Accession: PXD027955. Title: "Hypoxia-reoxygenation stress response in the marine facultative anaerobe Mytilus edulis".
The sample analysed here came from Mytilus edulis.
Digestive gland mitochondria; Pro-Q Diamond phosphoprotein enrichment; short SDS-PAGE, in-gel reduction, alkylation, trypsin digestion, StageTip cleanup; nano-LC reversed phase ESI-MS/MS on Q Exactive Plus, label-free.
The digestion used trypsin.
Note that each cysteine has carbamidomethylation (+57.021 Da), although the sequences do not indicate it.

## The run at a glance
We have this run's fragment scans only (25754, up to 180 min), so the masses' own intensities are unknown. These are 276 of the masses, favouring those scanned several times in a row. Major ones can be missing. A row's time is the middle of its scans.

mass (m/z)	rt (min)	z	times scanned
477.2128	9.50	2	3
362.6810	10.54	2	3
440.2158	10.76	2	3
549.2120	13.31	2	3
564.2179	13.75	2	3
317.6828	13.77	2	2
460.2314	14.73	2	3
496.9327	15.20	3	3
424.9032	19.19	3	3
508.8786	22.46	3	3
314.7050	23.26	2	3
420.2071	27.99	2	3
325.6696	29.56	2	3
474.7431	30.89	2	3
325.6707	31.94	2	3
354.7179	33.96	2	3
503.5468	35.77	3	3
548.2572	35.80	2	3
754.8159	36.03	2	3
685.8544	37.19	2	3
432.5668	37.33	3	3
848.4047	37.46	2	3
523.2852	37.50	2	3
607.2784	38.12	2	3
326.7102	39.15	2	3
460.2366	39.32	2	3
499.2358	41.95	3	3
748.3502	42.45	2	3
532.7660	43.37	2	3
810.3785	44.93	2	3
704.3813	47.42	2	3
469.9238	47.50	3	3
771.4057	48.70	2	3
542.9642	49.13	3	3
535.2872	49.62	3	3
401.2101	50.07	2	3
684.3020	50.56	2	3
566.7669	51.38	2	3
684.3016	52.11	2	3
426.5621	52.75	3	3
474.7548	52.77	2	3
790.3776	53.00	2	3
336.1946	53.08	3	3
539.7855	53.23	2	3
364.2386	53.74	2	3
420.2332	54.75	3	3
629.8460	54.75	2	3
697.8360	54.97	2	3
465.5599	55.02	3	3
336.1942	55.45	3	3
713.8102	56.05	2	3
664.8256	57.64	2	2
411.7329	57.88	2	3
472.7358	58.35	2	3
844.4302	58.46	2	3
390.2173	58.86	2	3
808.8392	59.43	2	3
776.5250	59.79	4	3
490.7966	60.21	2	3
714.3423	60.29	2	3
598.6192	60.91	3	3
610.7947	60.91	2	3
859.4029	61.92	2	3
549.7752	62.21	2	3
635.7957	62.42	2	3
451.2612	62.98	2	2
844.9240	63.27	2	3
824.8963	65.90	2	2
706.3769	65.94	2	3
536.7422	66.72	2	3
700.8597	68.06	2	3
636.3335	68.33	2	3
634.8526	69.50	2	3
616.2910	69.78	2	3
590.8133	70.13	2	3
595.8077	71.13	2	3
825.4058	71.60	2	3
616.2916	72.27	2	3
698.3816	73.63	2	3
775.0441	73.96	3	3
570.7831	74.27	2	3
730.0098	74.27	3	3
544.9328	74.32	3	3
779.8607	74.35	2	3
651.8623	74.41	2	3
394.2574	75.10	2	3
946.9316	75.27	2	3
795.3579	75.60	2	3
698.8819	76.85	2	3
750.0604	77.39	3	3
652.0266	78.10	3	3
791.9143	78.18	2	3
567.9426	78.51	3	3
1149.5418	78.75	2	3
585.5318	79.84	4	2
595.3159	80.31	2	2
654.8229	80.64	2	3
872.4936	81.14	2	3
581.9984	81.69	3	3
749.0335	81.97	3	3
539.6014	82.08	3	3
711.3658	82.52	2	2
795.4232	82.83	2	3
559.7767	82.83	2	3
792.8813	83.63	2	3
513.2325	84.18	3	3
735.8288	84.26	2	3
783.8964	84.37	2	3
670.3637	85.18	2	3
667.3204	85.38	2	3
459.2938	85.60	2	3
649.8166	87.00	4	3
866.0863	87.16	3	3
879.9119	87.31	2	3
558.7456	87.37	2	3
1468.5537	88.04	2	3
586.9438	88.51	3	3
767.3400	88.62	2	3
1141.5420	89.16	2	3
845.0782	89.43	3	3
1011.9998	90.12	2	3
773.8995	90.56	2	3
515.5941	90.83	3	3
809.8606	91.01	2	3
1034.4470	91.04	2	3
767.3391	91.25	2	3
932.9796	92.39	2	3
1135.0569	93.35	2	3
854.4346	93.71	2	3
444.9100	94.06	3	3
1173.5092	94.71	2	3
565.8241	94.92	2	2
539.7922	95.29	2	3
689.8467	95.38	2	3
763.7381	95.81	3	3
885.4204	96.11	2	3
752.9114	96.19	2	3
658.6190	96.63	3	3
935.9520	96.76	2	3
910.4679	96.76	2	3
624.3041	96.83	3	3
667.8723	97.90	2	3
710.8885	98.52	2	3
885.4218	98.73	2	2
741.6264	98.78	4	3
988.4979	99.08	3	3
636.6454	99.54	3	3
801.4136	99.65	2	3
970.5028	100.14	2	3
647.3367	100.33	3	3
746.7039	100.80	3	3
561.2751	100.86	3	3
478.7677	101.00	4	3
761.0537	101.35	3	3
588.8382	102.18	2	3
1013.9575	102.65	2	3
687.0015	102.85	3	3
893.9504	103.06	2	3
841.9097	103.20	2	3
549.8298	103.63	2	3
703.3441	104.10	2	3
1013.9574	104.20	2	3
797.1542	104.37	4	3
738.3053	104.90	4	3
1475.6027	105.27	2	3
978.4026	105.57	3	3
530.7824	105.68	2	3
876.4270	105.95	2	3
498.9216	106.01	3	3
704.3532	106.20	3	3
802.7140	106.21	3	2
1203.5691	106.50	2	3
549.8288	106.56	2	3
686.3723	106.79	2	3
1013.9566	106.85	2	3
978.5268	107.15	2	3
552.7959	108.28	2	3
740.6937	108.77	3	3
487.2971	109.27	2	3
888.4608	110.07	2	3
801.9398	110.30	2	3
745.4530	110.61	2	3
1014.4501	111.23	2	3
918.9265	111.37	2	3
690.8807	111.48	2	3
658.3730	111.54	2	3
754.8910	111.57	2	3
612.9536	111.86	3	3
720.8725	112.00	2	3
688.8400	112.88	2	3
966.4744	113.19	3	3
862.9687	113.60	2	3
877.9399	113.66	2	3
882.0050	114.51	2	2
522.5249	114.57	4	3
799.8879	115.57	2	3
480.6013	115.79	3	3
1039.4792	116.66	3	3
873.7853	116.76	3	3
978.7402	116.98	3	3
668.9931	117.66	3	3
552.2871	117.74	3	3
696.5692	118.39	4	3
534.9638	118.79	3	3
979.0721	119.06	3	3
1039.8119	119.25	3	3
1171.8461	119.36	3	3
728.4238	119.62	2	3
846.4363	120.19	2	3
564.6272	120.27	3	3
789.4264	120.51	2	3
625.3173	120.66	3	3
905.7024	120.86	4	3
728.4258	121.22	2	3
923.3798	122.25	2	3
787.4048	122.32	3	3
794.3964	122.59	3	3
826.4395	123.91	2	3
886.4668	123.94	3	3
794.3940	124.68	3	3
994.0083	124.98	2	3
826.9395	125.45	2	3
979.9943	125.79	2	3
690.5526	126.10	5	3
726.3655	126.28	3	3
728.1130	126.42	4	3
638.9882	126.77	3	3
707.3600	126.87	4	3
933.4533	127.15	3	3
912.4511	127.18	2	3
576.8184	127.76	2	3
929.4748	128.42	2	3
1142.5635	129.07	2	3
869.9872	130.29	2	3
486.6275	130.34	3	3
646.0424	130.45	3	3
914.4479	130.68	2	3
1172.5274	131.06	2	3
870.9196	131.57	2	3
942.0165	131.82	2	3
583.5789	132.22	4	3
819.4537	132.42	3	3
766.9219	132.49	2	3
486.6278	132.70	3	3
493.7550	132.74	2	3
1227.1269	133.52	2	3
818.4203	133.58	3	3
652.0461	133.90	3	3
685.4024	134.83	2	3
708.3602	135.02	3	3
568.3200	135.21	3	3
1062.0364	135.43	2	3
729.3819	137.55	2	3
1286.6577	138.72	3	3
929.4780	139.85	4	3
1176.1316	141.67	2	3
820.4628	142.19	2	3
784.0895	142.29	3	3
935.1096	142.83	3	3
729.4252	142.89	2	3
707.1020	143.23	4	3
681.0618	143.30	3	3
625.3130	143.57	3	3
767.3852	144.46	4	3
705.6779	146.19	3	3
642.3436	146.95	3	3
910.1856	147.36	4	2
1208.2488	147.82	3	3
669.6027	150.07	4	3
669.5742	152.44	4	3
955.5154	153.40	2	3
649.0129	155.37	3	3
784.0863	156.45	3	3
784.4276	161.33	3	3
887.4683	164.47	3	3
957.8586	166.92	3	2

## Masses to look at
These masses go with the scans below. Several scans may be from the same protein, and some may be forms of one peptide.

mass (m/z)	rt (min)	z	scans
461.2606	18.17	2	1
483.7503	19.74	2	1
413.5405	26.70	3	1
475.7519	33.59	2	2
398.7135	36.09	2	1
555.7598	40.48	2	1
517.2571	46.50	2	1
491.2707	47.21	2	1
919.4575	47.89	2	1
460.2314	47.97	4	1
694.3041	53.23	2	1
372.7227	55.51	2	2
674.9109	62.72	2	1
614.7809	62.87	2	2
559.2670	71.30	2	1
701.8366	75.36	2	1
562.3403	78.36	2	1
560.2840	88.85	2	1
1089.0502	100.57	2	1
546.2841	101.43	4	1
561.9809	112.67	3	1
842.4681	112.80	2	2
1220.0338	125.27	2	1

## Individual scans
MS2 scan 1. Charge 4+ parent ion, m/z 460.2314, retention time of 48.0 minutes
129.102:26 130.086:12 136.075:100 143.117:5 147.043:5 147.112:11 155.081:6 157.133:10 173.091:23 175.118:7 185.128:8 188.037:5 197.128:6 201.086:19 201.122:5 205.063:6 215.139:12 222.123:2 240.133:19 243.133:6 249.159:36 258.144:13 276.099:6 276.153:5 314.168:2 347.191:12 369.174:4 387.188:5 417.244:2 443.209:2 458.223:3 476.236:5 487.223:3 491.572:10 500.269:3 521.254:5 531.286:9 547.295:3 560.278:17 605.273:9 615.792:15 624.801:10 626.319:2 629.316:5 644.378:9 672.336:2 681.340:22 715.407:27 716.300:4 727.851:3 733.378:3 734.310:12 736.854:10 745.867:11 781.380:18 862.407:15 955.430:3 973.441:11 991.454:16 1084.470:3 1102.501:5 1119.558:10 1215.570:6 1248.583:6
Interpreted peaks: {"129.10": "y1-H2O", "130.09": "y1-NH3", "136.08": "imm Y", "147.11": "y1", "157.13": "int(IA-CO)", "173.09": "int(AE-CO)", "185.13": "int(IA)", "201.09": "int(AE)", "215.14": "int(EI-CO)", "243.13": "int(EI)", "249.16": "a2", "258.14": "y2-H2O", "276.15": "y2", "314.17": "int(IAE)", "347.19": "y3", "369.17": "int(EKE-H2O)", "387.19": "int(EKE)", "443.21": "int(AEIE)", "458.22": "y4-H2O", "476.24": "y4", "487.22": "y8-H2O²⁺", "500.27": "int(EIEK)", "521.25": "y13³⁺", "560.28": "y9²⁺", "605.27": "y5", "615.79": "y10-H2O²⁺", "624.80": "y10²⁺", "672.34": "y11-H2O²⁺", "681.34": "y11²⁺", "716.30": "y6-H2O", "734.31": "y6", "736.85": "y12-H2O²⁺", "745.87": "y12²⁺", "781.38": "y13²⁺", "862.41": "y7", "973.44": "y8-H2O", "991.45": "y8", "1119.56": "y9", "1248.58": "y10"}
Peptide: YIAEIEKEKEEEAEK, probability 0.99
Protein: Proteasome subunit alpha type (MEDL_61506, A0A8S3UW39)

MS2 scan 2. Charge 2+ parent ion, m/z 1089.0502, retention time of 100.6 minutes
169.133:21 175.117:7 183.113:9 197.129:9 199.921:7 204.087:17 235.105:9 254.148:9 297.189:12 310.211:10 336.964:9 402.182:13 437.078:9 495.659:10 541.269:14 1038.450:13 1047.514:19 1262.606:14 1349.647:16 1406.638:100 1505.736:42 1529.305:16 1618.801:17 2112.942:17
Interpreted peaks: {"169.13": "int(PV-CO)", "197.13": "int(PV)", "235.11": "b2", "254.15": "int(GPV)", "310.21": "int(PVL)", "541.27": "b6-H2O", "1047.51": "y10", "1262.61": "y12", "1349.65": "y13", "1406.64": "y14", "1505.74": "y15", "1618.80": "y16"}
Peptide: SFAGPVLVGSSQGGMNIEEVAK, probability 0.90
Protein: LSC2 (MEDL_37674, A0A8S3T1M2)

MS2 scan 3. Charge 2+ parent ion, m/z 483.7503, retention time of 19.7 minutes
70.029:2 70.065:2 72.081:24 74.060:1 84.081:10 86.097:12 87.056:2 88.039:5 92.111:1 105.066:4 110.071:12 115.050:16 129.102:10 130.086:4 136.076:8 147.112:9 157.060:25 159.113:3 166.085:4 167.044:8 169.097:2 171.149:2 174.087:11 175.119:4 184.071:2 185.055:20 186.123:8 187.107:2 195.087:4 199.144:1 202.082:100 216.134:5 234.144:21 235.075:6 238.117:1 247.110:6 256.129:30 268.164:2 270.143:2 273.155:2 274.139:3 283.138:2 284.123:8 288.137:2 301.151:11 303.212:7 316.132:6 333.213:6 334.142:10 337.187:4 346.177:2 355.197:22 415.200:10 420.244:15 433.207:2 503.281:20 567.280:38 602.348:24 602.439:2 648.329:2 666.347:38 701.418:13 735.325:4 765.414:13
Interpreted peaks: {"72.08": "imm V", "84.08": "imm K-NH3", "87.06": "imm N", "129.10": "y1-H2O", "130.09": "y1-NH3", "147.11": "y1", "159.11": "int(SV-CO)", "169.10": "int(SV-H2O)", "171.15": "int(VV-CO)", "174.09": "a2", "184.07": "b2-H2O", "185.06": "b2-NH3", "187.11": "int(SV)", "199.14": "int(VV)", "202.08": "b2", "216.13": "y2-H2O", "234.14": "y2", "235.08": "int(M(ox)S)", "247.11": "int(VM(ox))", "256.13": "int(SVS-H2O)", "273.16": "a3", "274.14": "int(SVS)", "283.14": "b3-H2O", "284.12": "b3-NH3", "301.15": "b3", "316.13": "int(VM(ox)S-H2O)", "333.21": "y3", "334.14": "int(VM(ox)S)", "346.18": "int(VVM(ox))", "420.24": "y4", "503.28": "y5-CH4SO", "567.28": "y5", "602.35": "y6-CH4SO", "666.35": "y6", "701.42": "y7-CH4SO", "765.41": "y7"}
Peptide: SNVVM(ox)SVSK, probability 0.99
Protein: ATP8 (F8R4Z3)

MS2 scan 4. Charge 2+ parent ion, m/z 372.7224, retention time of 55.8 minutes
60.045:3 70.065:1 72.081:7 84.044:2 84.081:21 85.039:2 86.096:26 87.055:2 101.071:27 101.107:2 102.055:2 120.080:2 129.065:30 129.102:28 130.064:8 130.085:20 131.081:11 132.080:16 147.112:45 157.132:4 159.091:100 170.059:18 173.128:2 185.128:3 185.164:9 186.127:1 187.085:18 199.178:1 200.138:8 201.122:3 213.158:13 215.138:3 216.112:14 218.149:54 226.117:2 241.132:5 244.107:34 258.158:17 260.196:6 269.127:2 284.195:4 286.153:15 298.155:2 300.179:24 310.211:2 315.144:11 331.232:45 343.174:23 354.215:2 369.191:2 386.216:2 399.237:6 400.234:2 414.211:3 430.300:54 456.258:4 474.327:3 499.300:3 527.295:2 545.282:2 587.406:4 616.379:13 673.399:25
Interpreted peaks: {"72.08": "imm V", "84.08": "imm K-NH3", "86.10": "imm L/I", "101.07": "a2", "101.11": "imm K", "129.07": "b2", "129.10": "y1-H2O", "130.09": "y1-NH3", "147.11": "y1", "157.13": "int(LA-CO)", "159.09": "imm W", "185.13": "int(LA)", "185.16": "int(VL-CO)", "200.14": "y2-H2O", "201.12": "y2-NH3", "213.16": "int(VL)", "216.11": "int(GW-CO)", "218.15": "y2", "244.11": "int(GW)", "258.16": "int(WV-CO)", "284.20": "int(VLA)", "286.15": "int(WV)", "300.18": "y5-NH3²⁺", "315.14": "b3", "331.23": "y3", "343.17": "int(GWV)", "386.22": "a4", "399.24": "int(WVL)", "414.21": "b4", "430.30": "y4", "456.26": "int(GWVL)", "499.30": "a5", "527.30": "b5", "616.38": "y5", "673.40": "y6"}
Peptide: AGWVLAK, probability 0.99
Protein: ATP8 (F8R4Z3)

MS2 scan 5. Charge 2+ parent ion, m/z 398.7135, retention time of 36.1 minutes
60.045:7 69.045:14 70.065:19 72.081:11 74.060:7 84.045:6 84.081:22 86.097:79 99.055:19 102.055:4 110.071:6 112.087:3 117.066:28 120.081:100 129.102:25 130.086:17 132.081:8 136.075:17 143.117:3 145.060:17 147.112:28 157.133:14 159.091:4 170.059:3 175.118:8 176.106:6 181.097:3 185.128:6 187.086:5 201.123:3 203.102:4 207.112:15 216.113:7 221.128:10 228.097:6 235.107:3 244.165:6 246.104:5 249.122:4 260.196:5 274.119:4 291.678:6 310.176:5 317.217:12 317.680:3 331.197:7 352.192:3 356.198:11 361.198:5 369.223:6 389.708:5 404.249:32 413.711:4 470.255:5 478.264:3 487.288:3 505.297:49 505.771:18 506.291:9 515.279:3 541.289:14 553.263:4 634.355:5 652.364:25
Interpreted peaks: {"60.05": "imm S", "74.06": "imm T", "84.08": "imm K-NH3", "86.10": "imm L/I", "117.07": "a2", "120.08": "imm F", "129.10": "y1-H2O", "130.09": "y1-NH3", "145.06": "b2", "147.11": "y1", "207.11": "int(SF-CO)", "221.13": "int(FT-CO)", "235.11": "int(SF)", "249.12": "int(FT)", "260.20": "y2", "274.12": "b3-H2O", "317.22": "y3", "317.68": "y6-H2O²⁺", "361.20": "y7-H2O²⁺", "389.71": "parent-H2O²⁺", "404.25": "y4", "487.29": "y5-H2O", "505.30": "y5", "634.36": "y6-H2O", "652.36": "y6"}
Peptide: GSFTSGLK, probability 0.99
Protein: LSC2 (MEDL_37674, A0A8S3T1M2)

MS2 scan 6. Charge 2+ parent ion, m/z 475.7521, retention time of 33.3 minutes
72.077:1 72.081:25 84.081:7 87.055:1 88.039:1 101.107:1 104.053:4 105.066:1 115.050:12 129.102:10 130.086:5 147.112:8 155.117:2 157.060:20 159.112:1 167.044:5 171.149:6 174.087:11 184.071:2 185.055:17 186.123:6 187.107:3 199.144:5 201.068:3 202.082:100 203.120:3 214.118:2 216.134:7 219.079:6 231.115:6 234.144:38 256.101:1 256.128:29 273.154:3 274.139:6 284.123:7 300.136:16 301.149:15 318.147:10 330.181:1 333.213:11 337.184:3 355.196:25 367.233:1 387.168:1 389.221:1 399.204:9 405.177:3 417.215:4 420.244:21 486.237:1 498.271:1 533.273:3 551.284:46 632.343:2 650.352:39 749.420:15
Against scan 3, this peptide measures about 16.00 Da lighter. The peaks in common include that scan's b2, b3, y1, y2, y3 and y4. Shifted by that mass: that scan's y5 to 551.28, y6 to 650.35, y7 to 749.42.
Interpreted peaks: {"72.08": "imm V", "84.08": "imm K-NH3", "87.06": "imm N", "101.11": "imm K", "104.05": "imm M", "129.10": "y1-H2O", "130.09": "y1-NH3", "147.11": "y1", "159.11": "int(SV-CO)", "171.15": "int(VV-CO)", "174.09": "a2", "184.07": "b2-H2O", "185.06": "b2-NH3", "186.12": "int(NV-CO)", "187.11": "int(SV)", "199.14": "int(VV)", "201.07": "int(MS-H2O)", "202.08": "b2", "203.12": "int(VM-CO)", "214.12": "int(NV)", "216.13": "y2-H2O", "219.08": "int(MS)", "231.12": "int(VM)", "234.14": "y2", "256.13": "int(SVS-H2O)", "273.15": "a3", "274.14": "int(SVS)", "284.12": "b3-NH3", "300.14": "int(VMS-H2O)", "301.15": "b3", "318.15": "int(VMS)", "330.18": "int(VVM)", "333.21": "y3", "405.18": "int(MSVS)", "417.22": "int(VVMS)", "420.24": "y4", "533.27": "y5-H2O", "551.28": "y5", "632.34": "y6-H2O", "650.35": "y6", "749.42": "y7"}
Peptide: SNVVMSVSK, probability 0.99
Protein: ATP8 (F8R4Z3)

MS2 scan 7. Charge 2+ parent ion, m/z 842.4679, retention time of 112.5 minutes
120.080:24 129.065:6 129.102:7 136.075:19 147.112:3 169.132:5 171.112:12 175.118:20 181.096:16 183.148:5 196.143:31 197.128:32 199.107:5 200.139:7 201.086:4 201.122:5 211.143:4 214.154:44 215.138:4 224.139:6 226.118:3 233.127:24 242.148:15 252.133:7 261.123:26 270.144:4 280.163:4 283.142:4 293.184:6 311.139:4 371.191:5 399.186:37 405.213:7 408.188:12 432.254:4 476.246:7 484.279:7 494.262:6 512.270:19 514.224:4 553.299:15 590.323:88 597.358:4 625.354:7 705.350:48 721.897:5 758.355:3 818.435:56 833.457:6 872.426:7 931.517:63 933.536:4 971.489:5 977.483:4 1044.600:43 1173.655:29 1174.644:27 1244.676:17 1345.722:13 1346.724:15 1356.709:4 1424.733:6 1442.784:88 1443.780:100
Interpreted peaks: {"171.11": "int(AV)", "175.12": "y1", "181.10": "int(PT-H2O)", "183.15": "int(LP-CO)", "199.11": "int(PT)", "201.09": "int(AE)", "211.14": "int(LP)", "214.15": "a2", "224.14": "b2-H2O", "242.15": "b2", "252.13": "int(PTA-H2O)", "270.14": "int(PTA)", "399.19": "int(PTAE)", "432.25": "y4", "494.26": "b5-NH3", "512.27": "int(PTAEL)", "590.32": "y6", "625.35": "int(PTAELL)", "705.35": "y7", "721.90": "y14²⁺", "818.44": "y8", "833.46": "parent-H2O²⁺", "931.52": "y9", "1044.60": "y10", "1173.66": "y11", "1244.68": "y12", "1345.72": "y13", "1346.72": "y13 iso1", "1442.78": "y14", "1443.78": "y14 iso1"}
Peptide: QLPTAELLLDGTSAVR, probability 0.99
Protein: Acyl-CoA dehydrogenase family member 11 (MEDL_67430, A0A8S3VH60)

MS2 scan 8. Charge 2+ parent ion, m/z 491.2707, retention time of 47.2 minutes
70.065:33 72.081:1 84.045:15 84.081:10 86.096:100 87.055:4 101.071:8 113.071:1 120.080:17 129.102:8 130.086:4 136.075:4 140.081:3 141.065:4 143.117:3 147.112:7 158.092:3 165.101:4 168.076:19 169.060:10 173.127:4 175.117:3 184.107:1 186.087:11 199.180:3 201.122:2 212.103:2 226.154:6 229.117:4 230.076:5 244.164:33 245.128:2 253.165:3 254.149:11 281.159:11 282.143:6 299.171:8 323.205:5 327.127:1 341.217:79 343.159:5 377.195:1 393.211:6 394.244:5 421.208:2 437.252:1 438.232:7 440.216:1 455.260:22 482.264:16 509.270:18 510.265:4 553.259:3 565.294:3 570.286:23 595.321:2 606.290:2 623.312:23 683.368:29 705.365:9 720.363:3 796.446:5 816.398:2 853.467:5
Interpreted peaks: {"70.07": "imm P", "84.05": "imm Q-NH3", "84.08": "imm K-NH3", "86.10": "imm L/I", "87.06": "imm N", "101.07": "a1", "129.10": "y1-H2O", "130.09": "y1-NH3", "147.11": "y1", "158.09": "a2", "168.08": "b2-H2O", "169.06": "b2-NH3", "184.11": "int(NP-CO)", "186.09": "b2", "201.12": "int(LD-CO)", "212.10": "int(NP)", "226.15": "y2-H2O", "229.12": "int(LD)", "230.08": "int(DN)", "244.16": "y2", "281.16": "b3-H2O", "282.14": "b3-NH3", "299.17": "b3", "323.21": "y3-H2O", "327.13": "int(DNP)", "341.22": "y3", "343.16": "int(LDN)", "394.24": "b4-H2O", "437.25": "y4-H2O", "438.23": "y4-NH3", "440.22": "int(LDNP)", "455.26": "y4", "482.26": "parent-H2O²⁺", "509.27": "b5-H2O", "553.26": "y5-NH3", "570.29": "y5", "623.31": "b6-H2O", "683.37": "y6", "720.36": "b7-H2O", "796.45": "y7", "853.47": "y8"}
Peptide: QGILDNPPK, probability 0.99
Protein: Synaptic vesicle membrane protein VAT-1,Synaptic vesicle membrane protein VAT-1 homolog-like,Synaptic vesicle membrane protein VAT-1 homolog (MEDL_63081, A0A8S3VCN7)

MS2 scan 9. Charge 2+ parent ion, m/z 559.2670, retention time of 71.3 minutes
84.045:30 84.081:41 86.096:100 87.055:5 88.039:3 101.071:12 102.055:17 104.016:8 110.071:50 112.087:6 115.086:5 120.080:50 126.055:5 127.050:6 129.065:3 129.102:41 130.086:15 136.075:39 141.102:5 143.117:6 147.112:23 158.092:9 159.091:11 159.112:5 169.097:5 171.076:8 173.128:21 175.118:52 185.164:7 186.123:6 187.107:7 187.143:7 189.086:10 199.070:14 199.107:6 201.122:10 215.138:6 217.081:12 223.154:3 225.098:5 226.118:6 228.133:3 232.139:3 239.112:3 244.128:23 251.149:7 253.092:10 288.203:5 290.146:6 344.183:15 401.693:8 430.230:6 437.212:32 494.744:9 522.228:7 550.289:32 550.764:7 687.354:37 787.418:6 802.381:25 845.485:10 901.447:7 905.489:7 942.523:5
Interpreted peaks: {"84.05": "imm E-H2O", "86.10": "imm L/I", "88.04": "imm D", "102.06": "a1", "110.07": "imm H", "112.09": "imm R-NH3", "120.08": "imm F", "158.09": "y1-NH3", "159.11": "int(SV-CO)", "169.10": "int(SV-H2O)", "175.12": "y1", "187.11": "int(SV)", "189.09": "a2", "199.07": "b2-H2O", "217.08": "b2", "223.15": "int(HL-CO)", "225.10": "int(DH-CO)", "251.15": "int(HL)", "253.09": "int(DH)", "290.15": "y2", "344.18": "y5²⁺", "401.69": "y6²⁺", "437.21": "y3", "494.74": "y8²⁺", "687.35": "y5", "802.38": "y6", "901.45": "y7"}
Peptide: ESVDHLFDR, probability 0.99
Protein: Synaptic vesicle membrane protein VAT-1,Synaptic vesicle membrane protein VAT-1 homolog-like,Synaptic vesicle membrane protein VAT-1 homolog (MEDL_63081, A0A8S3VCN7)

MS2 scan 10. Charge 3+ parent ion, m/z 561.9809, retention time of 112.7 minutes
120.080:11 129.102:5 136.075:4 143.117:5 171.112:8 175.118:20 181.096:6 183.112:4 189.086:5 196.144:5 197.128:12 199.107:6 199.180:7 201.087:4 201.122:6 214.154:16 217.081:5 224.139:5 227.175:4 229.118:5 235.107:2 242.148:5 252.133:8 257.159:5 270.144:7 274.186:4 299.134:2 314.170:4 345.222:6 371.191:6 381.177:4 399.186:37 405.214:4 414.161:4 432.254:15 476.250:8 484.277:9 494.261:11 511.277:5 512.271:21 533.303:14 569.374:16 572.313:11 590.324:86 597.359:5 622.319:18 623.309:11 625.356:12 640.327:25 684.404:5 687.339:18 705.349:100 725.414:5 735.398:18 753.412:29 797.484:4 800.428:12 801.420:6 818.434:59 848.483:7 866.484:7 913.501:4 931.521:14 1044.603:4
Same neutral mass as scan 7, in a different charge state and at about the same time. Shared peaks include scan 7's b2, y1, y4, y6, y7, y8, y9 and y10.
Interpreted peaks: {"143.12": "int(AV-CO)", "171.11": "int(AV)", "175.12": "y1", "181.10": "int(PT-H2O)", "189.09": "int(TS)", "199.11": "int(PT)", "199.18": "int(LL-CO)", "201.09": "int(AE)", "201.12": "int(LD-CO)", "214.15": "a2", "224.14": "b2-H2O", "227.18": "int(LL)", "229.12": "int(LD)", "242.15": "b2", "252.13": "int(PTA-H2O)", "257.16": "y2-NH3", "270.14": "int(PTA)", "274.19": "y2", "314.17": "int(AEL)", "345.22": "y3", "399.19": "int(PTAE)", "432.25": "y4", "494.26": "b5-NH3", "512.27": "int(PTAEL)", "533.30": "y5", "572.31": "y6-H2O", "590.32": "y6", "622.32": "b6-H2O", "625.36": "int(PTAELL)", "640.33": "b6", "687.34": "y7-H2O", "705.35": "y7", "725.41": "a7", "735.40": "b7-H2O", "753.41": "b7", "800.43": "y8-H2O", "818.43": "y8", "848.48": "b8-H2O", "913.50": "y9-H2O", "931.52": "y9", "1044.60": "y10"}
Peptide: QLPTAELLLDGTSAVR, probability 0.99
Protein: Acyl-CoA dehydrogenase family member 11 (MEDL_67430, A0A8S3VH60)

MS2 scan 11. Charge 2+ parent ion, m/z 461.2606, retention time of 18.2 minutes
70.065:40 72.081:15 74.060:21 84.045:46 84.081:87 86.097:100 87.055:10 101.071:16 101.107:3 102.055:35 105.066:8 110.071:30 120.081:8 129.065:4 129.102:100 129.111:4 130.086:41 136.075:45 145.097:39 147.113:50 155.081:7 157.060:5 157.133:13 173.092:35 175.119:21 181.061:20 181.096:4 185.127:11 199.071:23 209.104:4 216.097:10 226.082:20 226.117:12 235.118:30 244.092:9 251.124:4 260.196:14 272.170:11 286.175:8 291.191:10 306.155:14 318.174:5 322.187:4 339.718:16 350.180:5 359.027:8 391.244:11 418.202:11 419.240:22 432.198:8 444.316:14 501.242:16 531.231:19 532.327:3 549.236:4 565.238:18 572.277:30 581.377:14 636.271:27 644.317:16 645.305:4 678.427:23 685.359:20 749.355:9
Interpreted peaks: {"70.07": "imm P", "84.05": "imm E-H2O", "84.08": "imm K-NH3", "86.10": "imm L/I", "87.06": "imm N", "101.11": "imm K", "102.06": "a1", "110.07": "imm H", "129.10": "y1-H2O", "130.09": "y1-NH3", "147.11": "y1", "216.10": "a2", "226.08": "b2-H2O", "244.09": "b2", "260.20": "y2", "291.19": "y5²⁺", "306.16": "int(PHA)", "322.19": "int(HAI)", "339.72": "y6²⁺", "419.24": "int(PHAI)", "444.32": "y4", "531.23": "b5-H2O", "532.33": "int(PHAII)", "549.24": "b5", "581.38": "y5", "644.32": "b6-H2O", "678.43": "y6"}
Peptide: ENPHAIIK, probability 0.99
Protein: LSC2 (MEDL_37674, A0A8S3T1M2)

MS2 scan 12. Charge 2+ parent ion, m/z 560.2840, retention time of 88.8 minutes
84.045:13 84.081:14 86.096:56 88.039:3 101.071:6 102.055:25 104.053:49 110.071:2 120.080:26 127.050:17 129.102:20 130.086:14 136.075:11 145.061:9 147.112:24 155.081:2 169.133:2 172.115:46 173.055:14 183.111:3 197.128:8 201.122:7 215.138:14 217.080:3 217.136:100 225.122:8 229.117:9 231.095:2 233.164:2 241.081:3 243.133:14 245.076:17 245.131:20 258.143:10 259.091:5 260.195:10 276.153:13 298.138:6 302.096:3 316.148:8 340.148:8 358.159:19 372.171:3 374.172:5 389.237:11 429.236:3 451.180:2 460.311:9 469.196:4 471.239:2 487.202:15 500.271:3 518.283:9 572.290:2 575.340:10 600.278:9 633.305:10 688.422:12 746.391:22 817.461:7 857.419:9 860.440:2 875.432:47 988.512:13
Interpreted peaks: {"84.05": "imm E-H2O", "84.08": "imm K-NH3", "86.10": "imm L/I", "88.04": "imm D", "102.06": "imm E", "104.05": "imm M", "129.10": "y1-H2O", "130.09": "y1-NH3", "147.11": "y1", "201.12": "int(LD-CO)", "215.14": "int(LE-CO)", "217.08": "int(DE-CO)", "217.14": "a2", "225.12": "int(LE-H2O)", "229.12": "int(LD)", "243.13": "int(LE)", "245.08": "int(DE)", "245.13": "b2", "258.14": "y2-H2O", "276.15": "y2", "340.15": "int(ELD-H2O)", "358.16": "int(ELD)", "374.17": "b3", "389.24": "y3", "471.24": "int(LELD)", "487.20": "int(ELDE)", "500.27": "y4-H2O", "518.28": "y4", "633.31": "y5", "746.39": "y6", "857.42": "y7-H2O", "875.43": "y7", "988.51": "y8"}
Peptide: MLELDEIEK, probability 0.99
Protein: Proteasome subunit alpha type (MEDL_61506, A0A8S3UW39)

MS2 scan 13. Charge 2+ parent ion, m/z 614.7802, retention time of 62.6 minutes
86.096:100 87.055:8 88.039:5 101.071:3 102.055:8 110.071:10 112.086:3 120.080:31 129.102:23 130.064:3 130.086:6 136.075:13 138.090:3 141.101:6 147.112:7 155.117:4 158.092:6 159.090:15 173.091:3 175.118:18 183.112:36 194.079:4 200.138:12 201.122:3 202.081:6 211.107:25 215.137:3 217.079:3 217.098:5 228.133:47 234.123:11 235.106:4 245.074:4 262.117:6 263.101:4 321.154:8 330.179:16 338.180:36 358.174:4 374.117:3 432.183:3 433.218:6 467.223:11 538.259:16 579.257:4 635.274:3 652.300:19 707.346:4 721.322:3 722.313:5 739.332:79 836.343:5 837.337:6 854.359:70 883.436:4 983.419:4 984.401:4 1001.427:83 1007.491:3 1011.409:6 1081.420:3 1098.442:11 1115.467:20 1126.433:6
Interpreted peaks: {"86.10": "imm L/I", "87.06": "imm N", "88.04": "imm D", "102.06": "imm E", "112.09": "imm R-NH3", "120.08": "imm F", "136.08": "imm Y", "158.09": "y1-NH3", "175.12": "y1", "200.14": "a2", "202.08": "int(SN)", "211.11": "b2-NH3", "228.13": "b2", "234.12": "int(NF-CO)", "235.11": "int(FD-CO)", "262.12": "int(NF)", "263.10": "int(FD)", "321.15": "y2-NH3", "338.18": "y2", "358.17": "b3-NH3", "467.22": "y3", "538.26": "y4", "635.27": "y5-NH3", "652.30": "y5", "721.32": "y6-H2O", "739.33": "y6", "836.34": "y7-H2O", "837.34": "y7-NH3", "854.36": "y7", "983.42": "y8-H2O", "984.40": "y8-NH3", "1001.43": "y8", "1098.44": "y9-NH3", "1115.47": "y9"}
Peptide: LNFDSNAEYR, probability 0.99
Protein: LSC2 (MEDL_37674, A0A8S3T1M2)

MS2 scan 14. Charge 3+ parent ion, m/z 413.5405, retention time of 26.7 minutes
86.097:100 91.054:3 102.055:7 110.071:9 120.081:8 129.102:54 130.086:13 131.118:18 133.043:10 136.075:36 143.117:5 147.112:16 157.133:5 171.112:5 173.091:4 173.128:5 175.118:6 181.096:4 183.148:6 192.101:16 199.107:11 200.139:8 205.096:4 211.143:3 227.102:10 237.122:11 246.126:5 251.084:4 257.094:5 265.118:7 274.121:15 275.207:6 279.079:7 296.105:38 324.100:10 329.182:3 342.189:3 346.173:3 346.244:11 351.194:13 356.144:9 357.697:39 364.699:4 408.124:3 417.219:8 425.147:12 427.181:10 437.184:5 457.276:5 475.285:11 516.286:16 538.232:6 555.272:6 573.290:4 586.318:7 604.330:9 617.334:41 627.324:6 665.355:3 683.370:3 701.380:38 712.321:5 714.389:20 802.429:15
Interpreted peaks: {"86.10": "imm L/I", "102.06": "imm E", "129.10": "y1-H2O", "130.09": "y1-NH3", "133.04": "imm C(cam)", "136.08": "imm Y", "147.11": "y1", "246.13": "a2", "274.12": "b2", "275.21": "y2", "329.18": "int(EAK)", "342.19": "y6-H2O²⁺", "346.24": "y3", "351.19": "y6²⁺", "356.14": "int(PEE)", "425.15": "int(CYT)", "427.18": "int(PEEA)", "437.18": "b3", "457.28": "y4-H2O", "475.29": "y4", "538.23": "b4", "555.27": "int(PEEAK)", "586.32": "y5-H2O", "604.33": "y5", "683.37": "y6-H2O", "701.38": "y6", "802.43": "y7"}
Peptide: ICYTPEEAKK, probability 0.99
Protein: LSC2 (MEDL_37674, A0A8S3T1M2)
Probable co-eluting peptide: LPTVNQR (2+, m/z 414.24): y1 175.12, b2 211.14, y3 417.22, y4 516.29, y5 617.33, y6 714.39

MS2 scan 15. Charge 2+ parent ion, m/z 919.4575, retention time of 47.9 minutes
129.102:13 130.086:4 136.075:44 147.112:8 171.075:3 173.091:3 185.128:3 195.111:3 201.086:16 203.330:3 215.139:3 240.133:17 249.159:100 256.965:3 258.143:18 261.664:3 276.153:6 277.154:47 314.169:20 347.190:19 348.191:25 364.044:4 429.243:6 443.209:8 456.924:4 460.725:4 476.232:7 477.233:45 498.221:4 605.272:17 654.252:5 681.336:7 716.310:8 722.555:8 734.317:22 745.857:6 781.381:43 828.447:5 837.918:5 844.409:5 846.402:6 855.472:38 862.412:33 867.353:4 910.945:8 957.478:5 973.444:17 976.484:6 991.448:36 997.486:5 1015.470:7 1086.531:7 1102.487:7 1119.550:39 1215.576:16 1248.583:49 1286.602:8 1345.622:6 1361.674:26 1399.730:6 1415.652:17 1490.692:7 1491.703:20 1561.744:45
Same neutral mass as scan 1, in a different charge state and at about the same time. Recurring here: that scan's y6, y7, y8, y9, y10, y11²⁺, y12²⁺ and y13²⁺.
Interpreted peaks: {"129.10": "y1-H2O", "130.09": "y1-NH3", "136.08": "imm Y", "147.11": "y1", "173.09": "int(AE-CO)", "185.13": "int(IA)", "201.09": "int(AE)", "249.16": "a2", "258.14": "y2-H2O", "276.15": "y2", "277.15": "b2", "314.17": "int(IAE)", "347.19": "y3", "348.19": "b3", "443.21": "int(AEIE)", "476.23": "y4", "477.23": "b4", "605.27": "y5", "681.34": "y11²⁺", "716.31": "y6-H2O", "734.32": "y6", "745.86": "y12²⁺", "781.38": "y13²⁺", "837.92": "y14²⁺", "844.41": "y7-H2O", "846.40": "b14²⁺", "862.41": "y7", "910.95": "parent-NH3²⁺", "973.44": "y8-H2O", "976.48": "b8", "991.45": "y8", "1119.55": "y9", "1248.58": "y10", "1345.62": "b11-NH3", "1361.67": "y11", "1490.69": "y12", "1491.70": "b12", "1561.74": "y13"}
Peptide: YIAEIEKEKEEEAEK, probability 0.99
Protein: Proteasome subunit alpha type (MEDL_61506, A0A8S3UW39)

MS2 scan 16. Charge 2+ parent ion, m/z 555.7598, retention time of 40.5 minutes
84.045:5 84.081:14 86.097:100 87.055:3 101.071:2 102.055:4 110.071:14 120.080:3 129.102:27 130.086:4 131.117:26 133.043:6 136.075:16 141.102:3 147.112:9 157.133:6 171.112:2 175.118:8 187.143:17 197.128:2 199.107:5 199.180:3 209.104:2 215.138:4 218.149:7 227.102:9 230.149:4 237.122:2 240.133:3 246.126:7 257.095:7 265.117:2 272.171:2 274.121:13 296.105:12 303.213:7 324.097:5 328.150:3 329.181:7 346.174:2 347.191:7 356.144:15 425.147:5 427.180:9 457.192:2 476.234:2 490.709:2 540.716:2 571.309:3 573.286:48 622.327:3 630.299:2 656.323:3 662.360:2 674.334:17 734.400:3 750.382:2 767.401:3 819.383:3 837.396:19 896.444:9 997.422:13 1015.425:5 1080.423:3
Compared with scan 14, the neutral mass is about 128.09 Da lighter. Shared peaks include that scan's b2 and y1. Shifted by that mass: that scan's y3 to 218.15 (y2 here), y4 to 347.19 (y3 here), y5 to 476.23 (y4 here), y6 to 573.29 (y5 here), y7 to 674.33 (y6 here).
Interpreted peaks: {"84.05": "imm E-H2O", "84.08": "imm K-NH3", "86.10": "imm L/I", "102.06": "imm E", "129.10": "y1-H2O", "130.09": "y1-NH3", "133.04": "imm C(cam)", "136.08": "imm Y", "147.11": "y1", "171.11": "int(TP-CO)", "199.11": "int(TP)", "218.15": "y2", "227.10": "int(PE)", "237.12": "int(YT-CO)", "246.13": "a2", "265.12": "int(YT)", "274.12": "b2", "296.11": "int(CY-CO)", "324.10": "int(CY)", "328.15": "int(TPE)", "329.18": "y3-H2O", "347.19": "y3", "356.14": "int(PEE)", "425.15": "int(CYT)", "427.18": "int(PEEA)", "457.19": "int(TPEE)", "476.23": "y4", "573.29": "y5", "656.32": "y6-H2O", "674.33": "y6", "819.38": "y7-H2O", "837.40": "y7", "997.42": "y8"}
Peptide: ICYTPEEAK, probability 0.99
Protein: LSC2 (MEDL_37674, A0A8S3T1M2)

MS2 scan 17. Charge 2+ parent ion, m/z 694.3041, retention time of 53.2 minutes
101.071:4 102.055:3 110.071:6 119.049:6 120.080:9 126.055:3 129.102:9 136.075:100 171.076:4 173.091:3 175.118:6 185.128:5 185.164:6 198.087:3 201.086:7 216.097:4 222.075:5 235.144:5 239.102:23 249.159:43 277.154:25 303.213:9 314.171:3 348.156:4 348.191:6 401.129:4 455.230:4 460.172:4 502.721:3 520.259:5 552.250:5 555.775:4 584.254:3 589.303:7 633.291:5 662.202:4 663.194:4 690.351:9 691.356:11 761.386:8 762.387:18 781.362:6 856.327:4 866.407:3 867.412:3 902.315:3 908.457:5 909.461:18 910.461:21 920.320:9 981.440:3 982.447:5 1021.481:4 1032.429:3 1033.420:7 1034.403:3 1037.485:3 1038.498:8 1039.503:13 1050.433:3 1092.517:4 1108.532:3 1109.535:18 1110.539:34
Interpreted peaks: {"101.07": "a1", "102.06": "imm E", "136.08": "imm Y", "198.09": "b2-H2O", "216.10": "b2", "239.10": "y2", "401.13": "b4-NH3", "460.17": "b8-H2O²⁺", "662.20": "b6-H2O", "663.19": "b6-NH3", "691.36": "y6-NH3", "920.32": "b8-NH3", "1021.48": "y9-CH4SO", "1032.43": "b9-H2O", "1033.42": "b9-NH3", "1050.43": "b9"}
Peptide: QSSDM(ox)DKELVYG, probability 0.90
Protein: Acyl-CoA dehydrogenase family member 11 (MEDL_67430, A0A8S3VH60)
Probable co-eluting peptide: YLAEFATGNDRK (2+, m/z 692.84): b2 277.15, y2 303.21, b3 348.19, y5 589.30, y6 690.35, y7 761.39, y8 908.46, y10 1108.53

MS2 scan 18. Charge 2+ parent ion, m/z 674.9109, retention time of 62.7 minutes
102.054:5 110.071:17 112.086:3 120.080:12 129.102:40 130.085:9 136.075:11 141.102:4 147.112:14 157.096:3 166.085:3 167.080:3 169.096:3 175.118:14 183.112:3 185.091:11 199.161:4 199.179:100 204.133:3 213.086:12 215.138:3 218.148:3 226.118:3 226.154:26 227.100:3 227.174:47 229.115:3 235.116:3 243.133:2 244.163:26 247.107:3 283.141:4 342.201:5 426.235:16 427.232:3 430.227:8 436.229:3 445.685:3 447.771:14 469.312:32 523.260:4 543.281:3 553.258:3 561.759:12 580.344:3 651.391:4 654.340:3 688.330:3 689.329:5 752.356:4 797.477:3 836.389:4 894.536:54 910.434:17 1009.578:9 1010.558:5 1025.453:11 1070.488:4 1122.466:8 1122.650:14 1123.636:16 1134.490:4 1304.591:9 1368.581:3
Interpreted peaks: {"129.10": "y1-H2O", "130.09": "y1-NH3", "147.11": "y1", "157.10": "int(PS-CO)", "167.08": "int(PS-H2O)", "185.09": "int(PS)", "199.18": "a2", "213.09": "int(DP)", "226.12": "int(QP)", "226.15": "y2-H2O", "227.17": "b2", "229.12": "int(LD)", "244.16": "y2", "342.20": "int(ILD)", "426.24": "int(PSLQ)", "447.77": "y8²⁺", "469.31": "y4", "580.34": "y5-NH3", "797.48": "y7", "894.54": "y8", "1009.58": "y9", "1122.65": "y10"}
Peptide: IILDPSLQPKPK, probability 0.99
Protein: Synaptic vesicle membrane protein VAT-1,Synaptic vesicle membrane protein VAT-1 homolog-like,Synaptic vesicle membrane protein VAT-1 homolog (MEDL_63081, A0A8S3VCN7)

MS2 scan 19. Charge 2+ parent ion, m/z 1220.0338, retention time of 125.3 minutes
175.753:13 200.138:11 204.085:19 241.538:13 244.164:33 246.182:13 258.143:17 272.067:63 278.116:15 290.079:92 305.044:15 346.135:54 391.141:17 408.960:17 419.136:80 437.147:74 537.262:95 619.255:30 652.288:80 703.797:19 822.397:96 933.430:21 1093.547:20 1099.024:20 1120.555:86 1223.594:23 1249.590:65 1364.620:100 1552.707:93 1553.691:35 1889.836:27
Interpreted peaks: {"258.14": "y2-H2O", "272.07": "b2-H2O", "290.08": "b2", "419.14": "b3-H2O", "437.15": "b3", "537.26": "y5", "619.26": "b5-H2O", "652.29": "y6", "822.40": "y8", "933.43": "y9-NH3", "1120.56": "y11", "1249.59": "y12", "1364.62": "y13", "1552.71": "y15", "1889.84": "y18"}
Peptide: ECFLSSYSTN(deam)EGLQGLDGGFEK, probability 0.90
Protein: ATP8 (F8R4Z3)

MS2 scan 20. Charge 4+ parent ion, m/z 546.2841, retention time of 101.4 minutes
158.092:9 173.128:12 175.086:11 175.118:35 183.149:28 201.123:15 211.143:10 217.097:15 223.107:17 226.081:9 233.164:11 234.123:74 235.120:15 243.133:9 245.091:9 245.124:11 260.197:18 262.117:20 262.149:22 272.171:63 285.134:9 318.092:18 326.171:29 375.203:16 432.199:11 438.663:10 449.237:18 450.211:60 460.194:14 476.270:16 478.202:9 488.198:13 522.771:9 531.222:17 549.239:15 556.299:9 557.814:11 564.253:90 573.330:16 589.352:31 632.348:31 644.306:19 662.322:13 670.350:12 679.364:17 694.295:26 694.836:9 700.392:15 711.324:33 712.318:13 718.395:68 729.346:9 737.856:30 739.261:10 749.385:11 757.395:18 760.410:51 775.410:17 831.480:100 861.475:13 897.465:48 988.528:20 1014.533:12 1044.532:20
Interpreted peaks: {"158.09": "y1-NH3", "175.12": "y1", "217.10": "y4-NH3²⁺", "226.08": "b2-H2O", "245.12": "y2-NH3", "262.15": "y2", "326.17": "int(PID)", "375.20": "int(IFN)", "432.20": "y4-H2O", "450.21": "y4", "460.19": "b4-H2O", "478.20": "b4", "549.24": "b5", "556.30": "b10-H2O²⁺", "564.25": "y5", "644.31": "b6-H2O", "662.32": "b6", "670.35": "b12-H2O²⁺", "679.36": "b12²⁺", "694.30": "y6-NH3", "711.32": "y6", "757.40": "b7-H2O", "775.41": "b7", "1014.53": "b9-H2O"}
Peptide: ENPHAIIKEPIDIFNGMSR at M+1, probability 0.99
Protein: LSC2 (MEDL_37674, A0A8S3T1M2)

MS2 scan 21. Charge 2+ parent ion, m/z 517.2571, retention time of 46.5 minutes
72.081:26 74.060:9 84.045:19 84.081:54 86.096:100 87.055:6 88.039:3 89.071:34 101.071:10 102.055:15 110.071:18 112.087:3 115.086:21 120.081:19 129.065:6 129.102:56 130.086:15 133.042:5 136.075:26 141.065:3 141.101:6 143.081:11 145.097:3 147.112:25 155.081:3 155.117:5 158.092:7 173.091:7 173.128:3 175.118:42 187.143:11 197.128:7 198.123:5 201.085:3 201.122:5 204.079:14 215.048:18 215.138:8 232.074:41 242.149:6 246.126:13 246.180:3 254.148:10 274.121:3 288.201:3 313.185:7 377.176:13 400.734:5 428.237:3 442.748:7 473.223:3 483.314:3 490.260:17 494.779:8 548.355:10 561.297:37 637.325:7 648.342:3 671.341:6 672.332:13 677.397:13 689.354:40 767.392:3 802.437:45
Interpreted peaks: {"84.05": "imm Q-NH3", "86.10": "imm L/I", "88.04": "imm D", "101.07": "imm Q", "112.09": "imm R-NH3", "133.04": "imm C(cam)", "158.09": "y1-NH3", "175.12": "y1", "204.08": "a2", "232.07": "b2", "313.19": "int(LQA)", "377.18": "y3", "490.26": "y4", "561.30": "y5", "671.34": "y6-H2O", "672.33": "y6-NH3", "689.35": "y6", "802.44": "y7"}
Peptide: ACLQALSDR, probability 0.99
Protein: MTX (MEDL_37030, A0A8S3SPY8)

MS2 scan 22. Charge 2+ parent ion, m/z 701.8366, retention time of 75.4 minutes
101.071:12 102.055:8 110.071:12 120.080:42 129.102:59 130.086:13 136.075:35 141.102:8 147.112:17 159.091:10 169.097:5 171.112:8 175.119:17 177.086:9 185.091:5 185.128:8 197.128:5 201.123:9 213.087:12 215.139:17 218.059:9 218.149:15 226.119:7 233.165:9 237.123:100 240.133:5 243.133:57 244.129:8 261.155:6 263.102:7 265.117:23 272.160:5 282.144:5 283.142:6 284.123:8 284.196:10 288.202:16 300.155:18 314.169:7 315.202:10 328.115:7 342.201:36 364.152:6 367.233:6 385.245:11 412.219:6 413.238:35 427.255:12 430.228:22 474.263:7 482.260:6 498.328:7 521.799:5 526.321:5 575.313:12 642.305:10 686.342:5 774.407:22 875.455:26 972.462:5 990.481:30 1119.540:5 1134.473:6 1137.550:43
Interpreted peaks: {"101.07": "imm Q", "102.06": "imm E", "120.08": "imm F", "136.08": "imm Y", "175.12": "y1", "215.14": "int(EL-CO)", "237.12": "a2", "243.13": "int(EL)", "263.10": "int(FD)", "265.12": "b2", "282.14": "int(GEL-H2O)", "288.20": "y2", "300.16": "int(GEL)", "364.15": "int(FDT)", "474.26": "y4", "575.31": "y5", "686.34": "y6-NH3", "774.41": "y7", "875.46": "y8", "972.46": "y9-H2O", "990.48": "y9", "1119.54": "y10-H2O", "1137.55": "y10"}
Peptide: TYFDTAQTGELR at M+1, probability 0.99
Protein: Uncharacterized protein (MEDL_42025, A0A8S3TCA2)

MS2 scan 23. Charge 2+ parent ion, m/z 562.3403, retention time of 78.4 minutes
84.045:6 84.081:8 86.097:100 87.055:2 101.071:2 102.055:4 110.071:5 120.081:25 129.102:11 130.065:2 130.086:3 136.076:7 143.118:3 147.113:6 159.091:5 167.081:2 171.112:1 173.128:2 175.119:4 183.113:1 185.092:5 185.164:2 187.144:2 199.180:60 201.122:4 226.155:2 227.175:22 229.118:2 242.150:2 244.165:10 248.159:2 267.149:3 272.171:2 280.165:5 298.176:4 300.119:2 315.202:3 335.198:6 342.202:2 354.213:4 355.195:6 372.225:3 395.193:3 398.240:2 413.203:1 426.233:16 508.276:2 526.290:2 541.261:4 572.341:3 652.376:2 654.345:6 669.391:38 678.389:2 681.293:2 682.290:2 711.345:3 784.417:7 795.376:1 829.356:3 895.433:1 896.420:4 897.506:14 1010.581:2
Compared with scan 18, the neutral mass is about 225.14 Da lighter. Shared peaks include scan 18's b2, y1 and y2. Shifted by that mass, divided by the ion's charge: scan 18's y7 to 572.34 (y5 here), y8 to 669.39 (y6 here), y8²⁺ to 335.20 (y6²⁺ here), y10 to 897.51 (y8 here).
Interpreted peaks: {"84.05": "imm Q-NH3", "84.08": "imm K-NH3", "86.10": "imm L/I", "101.07": "imm Q", "129.10": "y1-H2O", "130.09": "y1-NH3", "147.11": "y1", "167.08": "int(PS-H2O)", "173.13": "int(SL-CO)", "183.11": "int(SL-H2O)", "185.09": "int(PS)", "199.18": "a2", "201.12": "int(SL)", "226.16": "y2-H2O", "227.18": "b2", "229.12": "int(LD)", "242.15": "int(LQ)", "244.17": "y2", "280.17": "int(PSL-H2O)", "298.18": "int(PSL)", "300.12": "int(DPS)", "335.20": "y6²⁺", "342.20": "int(ILD)", "354.21": "y3-H2O", "355.20": "y3-NH3", "372.23": "y3", "413.20": "int(LDPS)", "426.23": "int(PSLQ)", "572.34": "y5", "669.39": "y6", "784.42": "y7", "897.51": "y8", "1010.58": "y9"}
Peptide: IILDPSLQPK, probability 0.99
Protein: Synaptic vesicle membrane protein VAT-1,Synaptic vesicle membrane protein VAT-1 homolog-like,Synaptic vesicle membrane protein VAT-1 homolog (MEDL_63081, A0A8S3VCN7)

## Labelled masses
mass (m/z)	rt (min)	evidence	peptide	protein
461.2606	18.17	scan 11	ENPHAIIK	LSC2 (A0A8S3T1M2)
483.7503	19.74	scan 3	SNVVM(ox)SVSK	ATP8 (F8R4Z3)
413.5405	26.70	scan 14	ICYTPEEAKK	LSC2 (A0A8S3T1M2)
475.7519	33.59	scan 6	SNVVMSVSK	ATP8 (F8R4Z3)
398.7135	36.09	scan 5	GSFTSGLK	LSC2 (A0A8S3T1M2)
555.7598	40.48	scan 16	ICYTPEEAK	LSC2 (A0A8S3T1M2)
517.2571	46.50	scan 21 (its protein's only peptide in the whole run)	ACLQALSDR	MTX (A0A8S3SPY8) (rests on one peptide)
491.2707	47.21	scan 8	QGILDNPPK	Synaptic vesicle membrane protein VAT-1,Synaptic vesicle membrane protein VAT-1 homolog-like,Synaptic vesicle membrane protein VAT-1 homolog (A0A8S3VCN7)
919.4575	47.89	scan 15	YIAEIEKEKEEEAEK	Proteasome subunit alpha type (A0A8S3UW39)
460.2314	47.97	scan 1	YIAEIEKEKEEEAEK	Proteasome subunit alpha type (A0A8S3UW39)
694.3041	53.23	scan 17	QSSDM(ox)DKELVYG	Acyl-CoA dehydrogenase family member 11 (A0A8S3VH60)
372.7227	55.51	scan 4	AGWVLAK	ATP8 (F8R4Z3)
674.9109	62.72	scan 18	IILDPSLQPKPK	Synaptic vesicle membrane protein VAT-1,Synaptic vesicle membrane protein VAT-1 homolog-like,Synaptic vesicle membrane protein VAT-1 homolog (A0A8S3VCN7)
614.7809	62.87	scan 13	LNFDSNAEYR	LSC2 (A0A8S3T1M2)
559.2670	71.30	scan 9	ESVDHLFDR	Synaptic vesicle membrane protein VAT-1,Synaptic vesicle membrane protein VAT-1 homolog-like,Synaptic vesicle membrane protein VAT-1 homolog (A0A8S3VCN7)
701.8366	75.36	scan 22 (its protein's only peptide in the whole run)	TYFDTAQTGELR at M+1	Uncharacterized protein (A0A8S3TCA2) (rests on one peptide)
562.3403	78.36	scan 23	IILDPSLQPK	Synaptic vesicle membrane protein VAT-1,Synaptic vesicle membrane protein VAT-1 homolog-like,Synaptic vesicle membrane protein VAT-1 homolog (A0A8S3VCN7)
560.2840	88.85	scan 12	MLELDEIEK	Proteasome subunit alpha type (A0A8S3UW39)
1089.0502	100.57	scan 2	SFAGPVLVGSSQGGMNIEEVAK	LSC2 (A0A8S3T1M2)
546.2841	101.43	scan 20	ENPHAIIKEPIDIFNGMSR at M+1	LSC2 (A0A8S3T1M2)
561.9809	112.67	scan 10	QLPTAELLLDGTSAVR	Acyl-CoA dehydrogenase family member 11 (A0A8S3VH60)
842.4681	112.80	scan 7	QLPTAELLLDGTSAVR	Acyl-CoA dehydrogenase family member 11 (A0A8S3VH60)
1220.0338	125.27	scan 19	ECFLSSYSTN(deam)EGLQGLDGGFEK	ATP8 (F8R4Z3)

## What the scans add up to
- Scans 1, 12 and 15: 2 peptides of Proteasome subunit alpha type (MEDL_61506, A0A8S3UW39). These scans cover residues 133-156 of its 161 residues.
- Scans 2, 5, 11, 13, 14, 16 and 20: 7 peptides of LSC2 (MEDL_37674, A0A8S3T1M2). These scans cover residues 99-106, 111-120, 165-205 and 270-279 of its 422 residues.
- Scans 3, 4, 6 and 19: 3 peptides of ATP8 (F8R4Z3). These scans cover residues 31-52 and 69-84 of its 84 residues.
- Scans 7, 10 and 17: 2 peptides of Acyl-CoA dehydrogenase family member 11 (MEDL_67430, A0A8S3VH60). These scans cover residues 117-132 and 338-349 of its 349 residues.
- Scans 8, 9, 18 and 23: 4 peptides of Synaptic vesicle membrane protein VAT-1,Synaptic vesicle membrane protein VAT-1 homolog-like,Synaptic vesicle membrane protein VAT-1 homolog (MEDL_63081, A0A8S3VCN7). These scans cover residues 4-12, 138-146 and 291-302 of its 332 residues.